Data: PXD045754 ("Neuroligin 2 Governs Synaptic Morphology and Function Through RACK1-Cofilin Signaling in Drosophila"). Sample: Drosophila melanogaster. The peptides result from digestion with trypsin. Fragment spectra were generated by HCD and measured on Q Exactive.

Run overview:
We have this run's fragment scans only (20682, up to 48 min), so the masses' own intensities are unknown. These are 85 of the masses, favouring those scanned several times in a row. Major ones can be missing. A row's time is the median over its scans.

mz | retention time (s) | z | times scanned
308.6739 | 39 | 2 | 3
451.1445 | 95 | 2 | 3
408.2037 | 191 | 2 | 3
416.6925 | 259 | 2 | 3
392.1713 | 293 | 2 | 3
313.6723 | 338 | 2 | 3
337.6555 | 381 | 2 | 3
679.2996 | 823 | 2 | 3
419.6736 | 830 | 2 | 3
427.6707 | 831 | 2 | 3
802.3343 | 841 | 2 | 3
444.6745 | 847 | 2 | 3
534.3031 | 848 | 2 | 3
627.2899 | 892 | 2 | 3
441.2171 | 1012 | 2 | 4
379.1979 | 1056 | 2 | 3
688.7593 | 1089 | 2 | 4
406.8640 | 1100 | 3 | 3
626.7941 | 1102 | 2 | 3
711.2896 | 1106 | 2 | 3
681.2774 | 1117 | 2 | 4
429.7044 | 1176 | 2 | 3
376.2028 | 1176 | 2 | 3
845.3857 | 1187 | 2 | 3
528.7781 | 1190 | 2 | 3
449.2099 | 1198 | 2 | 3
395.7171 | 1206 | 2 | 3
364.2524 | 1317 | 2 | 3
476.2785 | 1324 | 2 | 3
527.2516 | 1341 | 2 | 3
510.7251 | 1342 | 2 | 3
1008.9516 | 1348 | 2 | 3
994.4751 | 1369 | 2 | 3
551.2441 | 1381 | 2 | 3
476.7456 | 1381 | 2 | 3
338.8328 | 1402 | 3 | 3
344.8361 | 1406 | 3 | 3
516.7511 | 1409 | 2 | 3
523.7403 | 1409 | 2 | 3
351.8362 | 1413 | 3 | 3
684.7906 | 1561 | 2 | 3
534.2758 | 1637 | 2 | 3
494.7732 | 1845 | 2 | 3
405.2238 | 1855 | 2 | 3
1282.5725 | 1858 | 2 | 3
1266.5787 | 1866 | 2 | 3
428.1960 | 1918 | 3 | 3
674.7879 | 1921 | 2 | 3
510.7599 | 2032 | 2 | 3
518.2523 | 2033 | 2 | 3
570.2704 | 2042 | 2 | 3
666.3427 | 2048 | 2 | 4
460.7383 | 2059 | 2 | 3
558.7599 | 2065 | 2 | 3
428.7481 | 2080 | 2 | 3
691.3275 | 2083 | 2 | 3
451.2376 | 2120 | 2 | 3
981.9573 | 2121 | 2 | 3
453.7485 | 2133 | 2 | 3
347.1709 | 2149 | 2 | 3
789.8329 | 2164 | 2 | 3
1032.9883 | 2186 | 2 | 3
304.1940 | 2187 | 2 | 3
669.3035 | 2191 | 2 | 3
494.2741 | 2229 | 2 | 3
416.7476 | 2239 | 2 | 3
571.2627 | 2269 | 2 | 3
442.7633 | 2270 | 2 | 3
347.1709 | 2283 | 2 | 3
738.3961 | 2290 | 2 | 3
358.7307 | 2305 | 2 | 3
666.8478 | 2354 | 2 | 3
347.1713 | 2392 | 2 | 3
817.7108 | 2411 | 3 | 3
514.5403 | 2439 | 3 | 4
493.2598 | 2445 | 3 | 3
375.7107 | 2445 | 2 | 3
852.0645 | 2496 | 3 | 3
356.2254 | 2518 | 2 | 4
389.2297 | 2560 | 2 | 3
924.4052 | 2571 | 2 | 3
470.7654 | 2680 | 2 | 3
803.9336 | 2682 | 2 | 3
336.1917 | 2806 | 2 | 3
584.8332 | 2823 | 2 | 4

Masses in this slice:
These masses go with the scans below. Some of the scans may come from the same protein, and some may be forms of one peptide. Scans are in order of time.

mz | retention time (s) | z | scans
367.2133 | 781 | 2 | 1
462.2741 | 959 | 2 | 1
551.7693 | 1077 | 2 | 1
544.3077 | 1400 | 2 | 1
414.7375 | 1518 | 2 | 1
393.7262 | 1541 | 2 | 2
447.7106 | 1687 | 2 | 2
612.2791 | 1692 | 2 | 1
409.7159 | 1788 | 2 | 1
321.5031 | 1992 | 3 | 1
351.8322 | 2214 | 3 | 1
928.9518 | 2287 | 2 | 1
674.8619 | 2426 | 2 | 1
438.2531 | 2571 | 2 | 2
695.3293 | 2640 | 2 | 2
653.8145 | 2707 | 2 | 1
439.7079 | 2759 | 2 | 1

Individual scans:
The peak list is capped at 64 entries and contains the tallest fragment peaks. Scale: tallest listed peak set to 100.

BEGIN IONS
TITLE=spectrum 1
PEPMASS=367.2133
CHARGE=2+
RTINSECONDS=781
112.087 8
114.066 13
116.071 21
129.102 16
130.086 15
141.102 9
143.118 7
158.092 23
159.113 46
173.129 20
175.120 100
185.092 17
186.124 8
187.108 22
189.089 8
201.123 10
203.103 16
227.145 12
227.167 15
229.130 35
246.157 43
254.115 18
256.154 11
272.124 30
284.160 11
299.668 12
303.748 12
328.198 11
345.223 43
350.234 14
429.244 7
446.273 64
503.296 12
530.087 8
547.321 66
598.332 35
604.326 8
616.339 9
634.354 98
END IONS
Rank 1: VSTTVAR
Match confidence: almost certain, 99%
Protein: Large ribosomal subunit protein uL3 (RpL3, O16797)
Marked peaks:
mz,ion
112.087,imm R-NH3
158.092,y(1)-NH3+
159.113,a(2)+
173.129,int(TV-CO)
175.120,y(1)+
185.092,int(TT-H2O)
187.108,b(2)+
189.089,int(ST)
201.123,int(TV)
203.103,int(TT)
229.130,y(2)-NH3+
246.157,y(2)+
328.198,y(3)-NH3+
345.223,y(3)+
429.244,y(4)-NH3+
446.273,y(4)+
547.321,y(5)+
616.339,y(6)-H2O+
634.354,y(6)+

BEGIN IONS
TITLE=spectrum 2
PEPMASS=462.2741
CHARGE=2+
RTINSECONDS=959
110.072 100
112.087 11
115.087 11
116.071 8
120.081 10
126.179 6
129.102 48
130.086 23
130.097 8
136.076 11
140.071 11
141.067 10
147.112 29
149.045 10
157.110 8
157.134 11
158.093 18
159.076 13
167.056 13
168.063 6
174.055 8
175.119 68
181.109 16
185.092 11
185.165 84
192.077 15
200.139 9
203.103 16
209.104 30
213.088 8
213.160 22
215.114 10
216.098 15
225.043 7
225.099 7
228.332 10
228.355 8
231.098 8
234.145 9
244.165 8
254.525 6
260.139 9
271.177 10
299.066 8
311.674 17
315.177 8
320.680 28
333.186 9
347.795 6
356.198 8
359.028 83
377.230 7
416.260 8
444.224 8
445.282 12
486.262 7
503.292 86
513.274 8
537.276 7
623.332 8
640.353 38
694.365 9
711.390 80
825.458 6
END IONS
Rank 1: VIAHSQIR
Match confidence: almost certain, 99%
Protein: Large ribosomal subunit protein uL3 (RpL3, O16797)
Marked peaks:
mz,ion
110.072,imm H
112.087,imm R-NH3
157.110,y(1)-H2O+
158.093,y(1)-NH3+
175.119,y(1)+
181.109,int(AH-CO)
185.165,a(2)+
209.104,int(AH)
213.160,b(2)+
216.098,int(SQ)
225.099,int(HS)
271.177,y(2)-NH3+
311.674,y(5)-H2O++
320.680,y(5)++
356.198,y(6)++
416.260,y(3)+
486.262,y(4)-NH3+
503.292,y(4)+
640.353,y(5)+
694.365,y(6)-NH3+
711.390,y(6)+

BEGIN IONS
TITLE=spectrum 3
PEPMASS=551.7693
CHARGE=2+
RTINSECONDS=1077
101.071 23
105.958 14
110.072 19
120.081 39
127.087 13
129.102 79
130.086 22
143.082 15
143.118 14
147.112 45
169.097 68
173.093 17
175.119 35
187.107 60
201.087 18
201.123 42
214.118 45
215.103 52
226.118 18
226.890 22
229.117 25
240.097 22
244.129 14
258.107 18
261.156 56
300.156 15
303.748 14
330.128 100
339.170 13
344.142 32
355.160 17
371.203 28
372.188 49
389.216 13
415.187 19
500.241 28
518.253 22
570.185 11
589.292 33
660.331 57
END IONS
Rank 1: VDDLAAEQNK
Match confidence: highly likely, 90%
Protein: Dynein heavy chain, cytoplasmic (Dhc64C, P37276)
Marked peaks:
mz,ion
101.071,imm Q
129.102,y(1)-H2O+
130.086,y(1)-NH3+
143.082,int(AA)
147.112,y(1)+
173.093,int(AE-CO)
187.107,a(2)+
201.087,int(AE)
201.123,int(DL-CO)
215.103,b(2)+
229.117,int(DL)
240.097,int(EQ-H2O)
244.129,y(2)-NH3+
258.107,int(EQ)
261.156,y(2)+
300.156,int(DLA)
330.128,b(3)+
344.142,int(DDL)
371.203,y(3)-H2O+
372.188,y(3)-NH3+
389.216,y(3)+
500.241,y(4)-H2O+
518.253,y(4)+
589.292,y(5)+
660.331,y(6)+

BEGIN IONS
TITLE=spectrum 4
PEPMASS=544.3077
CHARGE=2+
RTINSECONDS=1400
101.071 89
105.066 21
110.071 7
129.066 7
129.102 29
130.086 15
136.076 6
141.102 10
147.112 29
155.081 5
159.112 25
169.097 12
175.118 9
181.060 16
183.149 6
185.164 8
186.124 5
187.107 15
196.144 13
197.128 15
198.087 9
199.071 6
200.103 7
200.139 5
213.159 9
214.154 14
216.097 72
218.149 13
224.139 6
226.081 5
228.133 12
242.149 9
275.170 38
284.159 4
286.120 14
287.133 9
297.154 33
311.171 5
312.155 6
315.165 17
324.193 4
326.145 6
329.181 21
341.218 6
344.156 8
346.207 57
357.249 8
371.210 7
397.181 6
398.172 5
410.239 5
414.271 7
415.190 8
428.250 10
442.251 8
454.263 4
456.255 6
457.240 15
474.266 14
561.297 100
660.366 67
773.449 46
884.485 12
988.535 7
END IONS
Rank 1: VSQLVSQAGAK
Match confidence: almost certain, 99%
Protein: Dynein heavy chain, cytoplasmic (Dhc64C, P37276)
Marked peaks:
mz,ion
101.071,imm Q
129.066,int(AG)
129.102,y(1)-H2O+
130.086,y(1)-NH3+
147.112,y(1)+
159.112,a(2)+
169.097,b(2)-H2O+
185.164,int(LV-CO)
187.107,b(2)+
198.087,int(SQ-H2O)
200.103,int(QA)
200.139,y(2)-H2O+
213.159,int(LV)
214.154,int(QL-CO)
216.097,int(SQ)
218.149,y(2)+
242.149,int(QL)
275.170,y(3)+
287.133,int(SQA)
297.154,b(3)-H2O+
315.165,b(3)+
329.181,y(4)-NH3+
341.218,int(QLV)
344.156,int(SQAG)
346.207,y(4)+
410.239,b(4)-H2O+
428.250,b(4)+
442.251,y(9)-H2O++
457.240,y(5)-NH3+
474.266,y(5)+
561.297,y(6)+
660.366,y(7)+
773.449,y(8)+
884.485,y(9)-NH3+
988.535,y(10)+

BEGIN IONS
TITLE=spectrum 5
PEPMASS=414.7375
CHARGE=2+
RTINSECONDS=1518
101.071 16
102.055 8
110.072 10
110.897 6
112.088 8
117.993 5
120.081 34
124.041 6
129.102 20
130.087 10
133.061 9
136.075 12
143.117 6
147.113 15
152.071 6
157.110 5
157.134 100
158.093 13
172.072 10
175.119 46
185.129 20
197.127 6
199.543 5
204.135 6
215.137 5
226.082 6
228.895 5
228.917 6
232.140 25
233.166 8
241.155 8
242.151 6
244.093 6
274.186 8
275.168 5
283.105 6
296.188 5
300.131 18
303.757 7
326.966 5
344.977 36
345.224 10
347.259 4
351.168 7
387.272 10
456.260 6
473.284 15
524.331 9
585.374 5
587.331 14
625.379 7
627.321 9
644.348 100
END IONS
Rank 1: ALGNQLGR
Match confidence: almost certain, 99%
Protein: Dynein heavy chain, cytoplasmic (Dhc64C, P37276)
Marked peaks:
mz,ion
101.071,imm Q
112.088,imm R-NH3
157.110,y(1)-H2O+
157.134,a(2)+
158.093,y(1)-NH3+
172.072,int(GN)
175.119,y(1)+
185.129,b(2)+
232.140,y(2)+
242.151,b(3)+
300.131,int(GNQ)
345.224,y(3)+
456.260,y(4)-NH3+
473.284,y(4)+
587.331,y(5)+
627.321,y(6)-NH3+
644.348,y(6)+

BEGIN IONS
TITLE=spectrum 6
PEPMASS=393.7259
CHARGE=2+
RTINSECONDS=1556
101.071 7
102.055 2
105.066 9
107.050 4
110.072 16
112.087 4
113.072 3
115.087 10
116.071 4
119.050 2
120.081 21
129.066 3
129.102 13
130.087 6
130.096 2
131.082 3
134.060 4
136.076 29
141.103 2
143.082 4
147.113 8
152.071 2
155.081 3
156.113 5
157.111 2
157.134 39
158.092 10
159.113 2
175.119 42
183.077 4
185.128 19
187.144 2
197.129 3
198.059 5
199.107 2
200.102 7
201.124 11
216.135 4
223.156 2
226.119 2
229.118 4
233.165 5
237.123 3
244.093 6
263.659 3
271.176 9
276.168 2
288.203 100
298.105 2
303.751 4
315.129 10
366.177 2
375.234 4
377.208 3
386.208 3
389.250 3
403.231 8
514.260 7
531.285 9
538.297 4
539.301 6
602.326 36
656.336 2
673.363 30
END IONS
Rank 1: LAAQDLR
Match confidence: almost certain, 99%
Protein: Large ribosomal subunit protein mL39 (mRpL39, Q9VUJ0)
Marked peaks:
mz,ion
101.071,imm Q
112.087,imm R-NH3
115.087,int(AA-CO)
143.082,int(AA)
157.134,a(2)+
158.092,y(1)-NH3+
175.119,y(1)+
185.128,b(2)+
200.102,int(AQ)
201.124,int(DL-CO)
229.118,int(DL)
244.093,int(QD)
271.176,y(2)-NH3+
288.203,y(2)+
315.129,int(AQD)
403.231,y(3)+
514.260,y(4)-NH3+
531.285,y(4)+
602.326,y(5)+
656.336,y(6)-NH3+
673.363,y(6)+

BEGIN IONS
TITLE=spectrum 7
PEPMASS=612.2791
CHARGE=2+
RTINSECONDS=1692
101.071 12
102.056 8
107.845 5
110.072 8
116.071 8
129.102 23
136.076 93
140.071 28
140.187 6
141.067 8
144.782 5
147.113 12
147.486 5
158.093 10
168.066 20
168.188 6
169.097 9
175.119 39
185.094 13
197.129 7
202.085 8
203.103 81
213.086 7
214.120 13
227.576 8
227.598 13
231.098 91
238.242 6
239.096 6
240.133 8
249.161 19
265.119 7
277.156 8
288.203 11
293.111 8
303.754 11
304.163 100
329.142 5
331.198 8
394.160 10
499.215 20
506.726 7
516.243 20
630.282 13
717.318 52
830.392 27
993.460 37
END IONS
Rank 1: TEYLSNPDER
Match confidence: almost certain, 99%
Protein: Dynein heavy chain, cytoplasmic (Dhc64C, P37276)
Marked peaks:
mz,ion
102.056,imm E
136.076,imm Y
158.093,y(1)-NH3+
175.119,y(1)+
203.103,a(2)+
213.086,b(2)-H2O+
231.098,b(2)+
249.161,int(YL-CO)
265.119,int(EY-CO)
277.156,int(YL)
293.111,int(EY)
304.163,y(2)+
394.160,b(3)+
499.215,y(4)-NH3+
516.243,y(4)+
630.282,y(5)+
717.318,y(6)+
830.392,y(7)+
993.460,y(8)+

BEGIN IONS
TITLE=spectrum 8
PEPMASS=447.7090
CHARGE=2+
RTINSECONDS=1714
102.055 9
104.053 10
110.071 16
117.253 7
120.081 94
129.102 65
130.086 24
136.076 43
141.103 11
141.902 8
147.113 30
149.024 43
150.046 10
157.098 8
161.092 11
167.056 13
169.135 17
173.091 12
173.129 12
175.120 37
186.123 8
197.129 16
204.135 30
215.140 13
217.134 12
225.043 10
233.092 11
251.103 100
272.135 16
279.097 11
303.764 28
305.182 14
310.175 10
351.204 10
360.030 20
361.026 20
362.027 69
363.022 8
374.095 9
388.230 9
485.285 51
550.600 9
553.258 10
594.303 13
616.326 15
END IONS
Rank 1: DYMPVNR
Match confidence: more likely than not, 70%
Protein: Dynein heavy chain, cytoplasmic (Dhc64C, P37276), if the peptide is right
Marked peaks:
mz,ion
104.053,imm M
136.076,imm Y
175.120,y(1)+
251.103,a(2)+
272.135,y(2)-NH3+
279.097,b(2)+
388.230,y(3)+
485.285,y(4)+
616.326,y(5)+

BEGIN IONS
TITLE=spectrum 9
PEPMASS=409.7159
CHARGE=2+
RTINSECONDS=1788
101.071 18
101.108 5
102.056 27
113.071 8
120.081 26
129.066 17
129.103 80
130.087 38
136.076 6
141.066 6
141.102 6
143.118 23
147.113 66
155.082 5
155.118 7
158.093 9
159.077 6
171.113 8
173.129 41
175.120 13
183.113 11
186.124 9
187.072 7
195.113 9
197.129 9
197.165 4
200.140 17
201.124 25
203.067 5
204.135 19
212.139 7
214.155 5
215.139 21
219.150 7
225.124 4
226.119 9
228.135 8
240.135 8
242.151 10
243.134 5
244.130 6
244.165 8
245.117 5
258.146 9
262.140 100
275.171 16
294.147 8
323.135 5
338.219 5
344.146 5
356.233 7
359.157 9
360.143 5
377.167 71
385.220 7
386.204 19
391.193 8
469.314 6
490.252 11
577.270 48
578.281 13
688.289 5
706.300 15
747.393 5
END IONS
Rank 1: AGISLN(+0.98)DK
Match confidence: almost certain, 99%
Protein: Glyceraldehyde-3-phosphate dehydrogenase 1 (Gapdh1, P07486) (or a close relative)
Marked peaks:
mz,ion
101.071,a(2)+
101.108,imm K
129.066,b(2)+
129.103,y(1)-H2O+
130.087,y(1)-NH3+
147.113,y(1)+
214.155,a(3)+
240.135,int(GIS-H2O)
242.151,b(3)+
244.130,y(2)-H2O+
245.117,y(2)-NH3+
258.146,int(GIS)
262.140,y(2)+
344.146,int(LN(+0.98)D)
359.157,y(3)-H2O+
360.143,y(3)-NH3+
377.167,y(3)+
490.252,y(4)+
747.393,y(7)+

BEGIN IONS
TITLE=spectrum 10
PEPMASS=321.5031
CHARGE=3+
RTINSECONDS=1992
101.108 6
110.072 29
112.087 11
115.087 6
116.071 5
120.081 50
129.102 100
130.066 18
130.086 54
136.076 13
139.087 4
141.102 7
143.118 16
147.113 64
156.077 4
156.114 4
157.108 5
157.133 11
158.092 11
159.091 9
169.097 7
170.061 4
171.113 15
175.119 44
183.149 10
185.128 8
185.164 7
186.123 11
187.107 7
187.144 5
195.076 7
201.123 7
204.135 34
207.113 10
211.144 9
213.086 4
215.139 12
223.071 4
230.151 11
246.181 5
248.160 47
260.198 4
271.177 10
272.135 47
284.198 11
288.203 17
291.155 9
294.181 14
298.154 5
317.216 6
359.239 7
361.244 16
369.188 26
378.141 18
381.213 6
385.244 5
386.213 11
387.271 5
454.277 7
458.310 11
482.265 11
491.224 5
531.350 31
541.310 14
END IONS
Rank 1: KWTDDLGK
Match confidence: highly likely, 95%
Protein: Large ribosomal subunit protein uL3 (RpL3, O16797)
Marked peaks:
mz,ion
101.108,a(1)+
129.102,y(1)-H2O+
130.086,y(1)-NH3+
147.113,y(1)+
158.092,b(2)++
159.091,imm W
186.123,y(2)-H2O+
187.107,y(2)-NH3+
204.135,y(2)+
298.154,b(2)-NH3+
317.216,y(3)+

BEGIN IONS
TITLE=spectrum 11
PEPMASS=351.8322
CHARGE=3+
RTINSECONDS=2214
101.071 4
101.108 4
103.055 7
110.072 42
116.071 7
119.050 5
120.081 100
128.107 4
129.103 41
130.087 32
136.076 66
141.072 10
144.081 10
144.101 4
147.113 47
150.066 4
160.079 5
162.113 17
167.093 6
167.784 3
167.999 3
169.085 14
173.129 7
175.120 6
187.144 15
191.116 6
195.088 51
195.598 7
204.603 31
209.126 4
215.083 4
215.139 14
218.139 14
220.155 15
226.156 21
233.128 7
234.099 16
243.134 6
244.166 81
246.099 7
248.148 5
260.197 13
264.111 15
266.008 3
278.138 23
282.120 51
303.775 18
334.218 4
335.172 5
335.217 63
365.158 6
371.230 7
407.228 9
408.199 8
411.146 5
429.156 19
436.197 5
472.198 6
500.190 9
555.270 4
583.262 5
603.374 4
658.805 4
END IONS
Rank 1: HGSM(+15.99)AFYPK
Match confidence: almost certain, 99%
Protein: Large ribosomal subunit protein uL3 (RpL3, O16797)
Marked peaks:
mz,ion
101.108,imm K
110.072,imm H
120.081,imm F
129.103,y(1)-H2O+
130.087,y(1)-NH3+
136.076,imm Y
147.113,y(1)+
167.093,a(2)+
195.088,b(2)+
215.083,b(4)++
226.156,y(2)-H2O+
244.166,y(2)+
264.111,b(3)-H2O+
282.120,b(3)+
365.158,b(4)-CH4SO+
407.228,y(3)+
411.146,b(4)-H2O+
429.156,b(4)+
436.197,b(5)-CH4SO+
472.198,a(5)+
500.190,b(5)+
583.262,b(6)-CH4SO+

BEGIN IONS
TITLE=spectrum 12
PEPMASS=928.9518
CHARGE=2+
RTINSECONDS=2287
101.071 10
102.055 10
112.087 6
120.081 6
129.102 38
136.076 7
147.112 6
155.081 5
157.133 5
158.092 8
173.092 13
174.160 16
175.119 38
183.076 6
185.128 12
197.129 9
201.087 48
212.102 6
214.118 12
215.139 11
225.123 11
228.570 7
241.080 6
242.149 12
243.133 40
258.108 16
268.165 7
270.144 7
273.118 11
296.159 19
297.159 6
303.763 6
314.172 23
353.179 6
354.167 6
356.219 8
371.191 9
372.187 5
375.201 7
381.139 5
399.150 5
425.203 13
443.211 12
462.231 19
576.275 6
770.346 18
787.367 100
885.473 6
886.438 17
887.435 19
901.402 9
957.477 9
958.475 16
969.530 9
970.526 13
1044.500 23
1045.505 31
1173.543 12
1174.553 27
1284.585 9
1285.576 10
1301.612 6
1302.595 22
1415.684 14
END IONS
Rank 1: EALELQESAVPNNSAER
Match confidence: almost certain, 99%
Protein: Dynein heavy chain, cytoplasmic (Dhc64C, P37276)
Marked peaks:
mz,ion
101.071,imm Q
102.055,a(1)+
112.087,imm R-NH3
157.133,int(AL-CO)
158.092,y(1)-NH3+
173.092,a(2)+
175.119,y(1)+
183.076,b(2)-H2O+
185.128,int(AL)
197.129,int(VP)
201.087,b(2)+
212.102,int(PN)
215.139,int(LE-CO)
225.123,int(LE-H2O)
242.149,int(LQ)
243.133,int(LE)
258.108,int(QE)
268.165,int(AVP)
273.118,int(NSA)
296.159,b(3)-H2O+
314.172,b(3)+
353.179,int(ELQ-H2O)
356.219,int(LEL)
371.191,int(ELQ)
375.201,y(3)+
425.203,b(4)-H2O+
443.211,b(4)+
462.231,y(4)+
576.275,y(5)+
770.346,y(7)-NH3+
787.367,y(7)+
886.438,y(8)+
887.435,y(8)+ M+1
957.477,y(9)+
1044.500,y(10)+
1173.543,y(11)+
1284.585,y(12)-NH3+
1301.612,y(12)+

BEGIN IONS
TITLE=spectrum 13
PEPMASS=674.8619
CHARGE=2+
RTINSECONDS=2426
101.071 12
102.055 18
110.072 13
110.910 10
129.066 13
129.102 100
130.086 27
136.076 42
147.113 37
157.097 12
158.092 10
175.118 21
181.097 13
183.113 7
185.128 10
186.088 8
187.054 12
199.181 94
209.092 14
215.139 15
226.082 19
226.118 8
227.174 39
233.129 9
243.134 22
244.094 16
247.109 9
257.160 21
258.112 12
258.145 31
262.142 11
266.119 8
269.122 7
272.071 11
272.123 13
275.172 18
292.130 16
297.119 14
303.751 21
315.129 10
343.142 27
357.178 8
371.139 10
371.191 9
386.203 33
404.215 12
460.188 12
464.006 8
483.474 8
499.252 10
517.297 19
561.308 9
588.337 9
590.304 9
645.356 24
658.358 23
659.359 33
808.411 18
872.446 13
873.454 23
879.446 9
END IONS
Rank 1: ILENAYGAIEQK
Match confidence: almost certain, 99%
Protein: Dynein heavy chain, cytoplasmic (Dhc64C, P37276)
Marked peaks:
mz,ion
101.071,imm Q
102.055,imm E
129.102,y(1)-H2O+
130.086,y(1)-NH3+
136.076,imm Y
147.113,y(1)+
199.181,a(2)+
227.174,b(2)+
257.160,y(2)-H2O+
258.145,y(2)-NH3+
275.172,y(2)+
292.130,int(AYG)
297.119,int(ENA-H2O)
315.129,int(ENA)
357.178,int(LEN)
371.191,int(IEQ)
386.203,y(3)-H2O+
404.215,y(3)+
517.297,y(4)+
588.337,y(5)+
645.356,y(6)+
808.411,y(7)+
879.446,y(8)+

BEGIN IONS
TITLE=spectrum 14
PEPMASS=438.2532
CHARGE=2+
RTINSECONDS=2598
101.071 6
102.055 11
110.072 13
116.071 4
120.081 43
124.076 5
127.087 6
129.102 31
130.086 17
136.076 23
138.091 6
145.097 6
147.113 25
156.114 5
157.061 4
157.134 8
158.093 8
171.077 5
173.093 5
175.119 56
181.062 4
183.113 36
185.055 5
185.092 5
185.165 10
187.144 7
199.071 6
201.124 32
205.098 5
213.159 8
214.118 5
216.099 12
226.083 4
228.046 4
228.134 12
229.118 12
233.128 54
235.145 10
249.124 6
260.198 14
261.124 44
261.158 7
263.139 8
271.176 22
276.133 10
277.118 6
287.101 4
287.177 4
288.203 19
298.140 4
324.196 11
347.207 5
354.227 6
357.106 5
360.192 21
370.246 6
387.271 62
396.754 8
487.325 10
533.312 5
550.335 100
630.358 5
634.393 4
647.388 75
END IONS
Rank 1: LDPYVIR
Match confidence: almost certain, 98%
Protein: Dynein heavy chain, cytoplasmic (Dhc64C, P37276)
Marked peaks:
mz,ion
136.076,imm Y
158.093,y(1)-NH3+
175.119,y(1)+
185.165,int(VI-CO)
201.124,a(2)+
213.159,int(VI)
229.118,b(2)+
233.128,int(PY-CO)
235.145,int(YV-CO)
261.124,int(PY)
263.139,int(YV)
271.176,y(2)-NH3+
288.203,y(2)+
324.196,y(5)++
360.192,int(PYV)
370.246,y(3)-NH3+
387.271,y(3)+
533.312,y(4)-NH3+
550.335,y(4)+
630.358,y(5)-NH3+
647.388,y(5)+

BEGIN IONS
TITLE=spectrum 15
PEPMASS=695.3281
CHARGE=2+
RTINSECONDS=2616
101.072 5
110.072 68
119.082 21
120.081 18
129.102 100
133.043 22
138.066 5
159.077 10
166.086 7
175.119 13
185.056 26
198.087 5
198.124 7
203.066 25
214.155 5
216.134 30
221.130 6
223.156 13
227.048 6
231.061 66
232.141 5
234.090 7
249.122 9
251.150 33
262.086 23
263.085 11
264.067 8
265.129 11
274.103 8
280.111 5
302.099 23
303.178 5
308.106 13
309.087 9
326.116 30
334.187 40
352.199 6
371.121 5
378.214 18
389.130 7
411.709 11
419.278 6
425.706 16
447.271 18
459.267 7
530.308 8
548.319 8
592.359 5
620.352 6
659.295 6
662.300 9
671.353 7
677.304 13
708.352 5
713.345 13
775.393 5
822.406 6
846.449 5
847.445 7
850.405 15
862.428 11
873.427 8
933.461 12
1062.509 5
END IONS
Rank 1: DDASKPVHLTC(+57.02)F
Match confidence: almost certain, 99%
Protein: Large ribosomal subunit protein uL3 (RpL3, O16797)
Marked peaks:
mz,ion
110.072,imm H
120.081,imm F
133.043,imm C(cam)
166.086,y(1)+
203.066,a(2)+
231.061,b(2)+
274.103,a(3)+
302.099,b(3)+
308.106,y(2)-H2O+
326.116,y(2)+
334.187,int(PVH)
352.199,int(HLT)
371.121,b(4)-H2O+
389.130,b(4)+
425.706,b(8)++
447.271,int(PVHL)
548.319,int(PVHLT)
659.295,y(5)-H2O+
677.304,y(5)+
708.352,int(PVHLTC(+57.02))
713.345,b(7)+
822.406,a(8)+
850.405,b(8)+
873.427,y(7)+

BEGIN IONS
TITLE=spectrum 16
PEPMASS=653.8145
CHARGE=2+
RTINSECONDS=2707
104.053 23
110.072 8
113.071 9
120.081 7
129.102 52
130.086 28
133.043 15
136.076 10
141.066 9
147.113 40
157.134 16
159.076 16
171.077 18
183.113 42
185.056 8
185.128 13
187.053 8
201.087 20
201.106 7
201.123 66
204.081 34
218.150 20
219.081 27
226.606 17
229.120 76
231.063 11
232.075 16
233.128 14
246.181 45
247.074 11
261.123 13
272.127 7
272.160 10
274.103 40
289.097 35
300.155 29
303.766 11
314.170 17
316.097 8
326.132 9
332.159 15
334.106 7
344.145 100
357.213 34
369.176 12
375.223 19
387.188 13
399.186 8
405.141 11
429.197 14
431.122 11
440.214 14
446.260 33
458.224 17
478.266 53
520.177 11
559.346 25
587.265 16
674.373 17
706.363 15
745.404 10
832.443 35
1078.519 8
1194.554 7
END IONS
Rank 1: LDDMSADLAEVK
Match confidence: almost certain, 99%
Protein: ATP-binding cassette sub-family F member 2 (Dmel\CG9281, Q9VXR5)
Marked peaks:
mz,ion
104.053,imm M
129.102,y(1)-H2O+
130.086,y(1)-NH3+
141.066,int(SA-H2O)
147.113,y(1)+
157.134,int(LA-CO)
159.076,int(SA)
185.128,int(LA)
201.087,int(AE)
201.123,a(2)+
219.081,int(MS)
229.120,b(2)+
231.063,int(DD)
246.181,y(2)+
247.074,int(DM)
274.103,int(SAD)
300.155,int(ADL)
314.170,int(LAE)
316.097,int(DMS-H2O)
326.132,b(3)-H2O+
334.106,int(DMS)
344.145,b(3)+
357.213,y(3)-H2O+
375.223,y(3)+
387.188,int(SADL)
405.141,int(DMSA)
429.197,int(DLAE)
446.260,y(4)+
559.346,y(5)+
674.373,y(6)+
745.404,y(7)+
832.443,y(8)+
1078.519,y(10)+

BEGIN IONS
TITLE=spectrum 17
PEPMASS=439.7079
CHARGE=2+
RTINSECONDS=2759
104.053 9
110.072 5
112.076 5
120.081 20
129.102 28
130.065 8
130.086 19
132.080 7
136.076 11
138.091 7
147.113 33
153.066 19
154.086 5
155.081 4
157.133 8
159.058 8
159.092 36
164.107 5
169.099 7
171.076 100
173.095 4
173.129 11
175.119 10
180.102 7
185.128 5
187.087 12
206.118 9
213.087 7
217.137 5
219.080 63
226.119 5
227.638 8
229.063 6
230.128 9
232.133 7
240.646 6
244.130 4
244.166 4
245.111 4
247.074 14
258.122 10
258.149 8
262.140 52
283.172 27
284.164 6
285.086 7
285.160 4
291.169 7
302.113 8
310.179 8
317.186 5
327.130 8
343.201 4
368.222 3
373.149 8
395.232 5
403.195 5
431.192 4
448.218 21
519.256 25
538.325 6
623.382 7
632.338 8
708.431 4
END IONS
Rank 1: DMIAWDK
Match confidence: almost certain, 99%
Protein: Dynein heavy chain, cytoplasmic (Dhc64C, P37276)
Marked peaks:
mz,ion
104.053,imm M
129.102,y(1)-H2O+
130.086,y(1)-NH3+
147.113,y(1)+
159.092,imm W
219.080,a(2)+
229.063,b(2)-H2O+
244.130,y(2)-H2O+
245.111,y(2)-NH3+
247.074,b(2)+
262.140,y(2)+
373.149,int(AWD)
431.192,b(4)+
448.218,y(3)+
519.256,y(4)+
632.338,y(5)+

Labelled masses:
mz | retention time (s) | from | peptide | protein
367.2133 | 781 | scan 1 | VSTTVAR | RpL3
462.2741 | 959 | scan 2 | VIAHSQIR | RpL3
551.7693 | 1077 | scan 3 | VDDLAAEQNK | Dhc64C
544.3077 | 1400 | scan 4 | VSQLVSQAGAK | Dhc64C
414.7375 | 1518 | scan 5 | ALGNQLGR | Dhc64C
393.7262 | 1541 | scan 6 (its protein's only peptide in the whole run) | LAAQDLR | mRpL39 (rests on one peptide)
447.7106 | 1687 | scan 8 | DYMPVNR (uncertain) | Dhc64C, if the peptide is right
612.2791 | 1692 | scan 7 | TEYLSNPDER | Dhc64C
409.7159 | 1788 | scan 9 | AGISLN(+0.98)DK | Gapdh1 (or a close relative)
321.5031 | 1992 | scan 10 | KWTDDLGK | RpL3
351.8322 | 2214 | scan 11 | HGSM(+15.99)AFYPK | RpL3
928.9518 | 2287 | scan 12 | EALELQESAVPNNSAER | Dhc64C
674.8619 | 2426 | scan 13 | ILENAYGAIEQK | Dhc64C
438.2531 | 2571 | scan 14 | LDPYVIR | Dhc64C
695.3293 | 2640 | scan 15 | DDASKPVHLTC(+57.02)F | RpL3
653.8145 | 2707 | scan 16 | LDDMSADLAEVK | ATP-binding cassette sub-family F member 2 (Q9VXR5)
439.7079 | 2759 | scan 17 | DMIAWDK | Dhc64C

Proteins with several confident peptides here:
- Scans 1, 2, 10, 11 and 15: 5 peptides of Large ribosomal subunit protein uL3 (RpL3, O16797). These scans cover residues 11-19, 35-46, 136-143, 162-169 and 262-268 of its 416 residues.
- Scans 3, 4, 5, 7, 12, 13, 14 and 17: 8 peptides of Dynein heavy chain, cytoplasmic (Dhc64C, P37276). These scans cover residues 823-829, 1022-1033, 1169-1175, 1292-1308, 1907-1914, 3536-3545, 4039-4048 and 4482-4492 of its 4639 residues. Scan 8 may belong here too.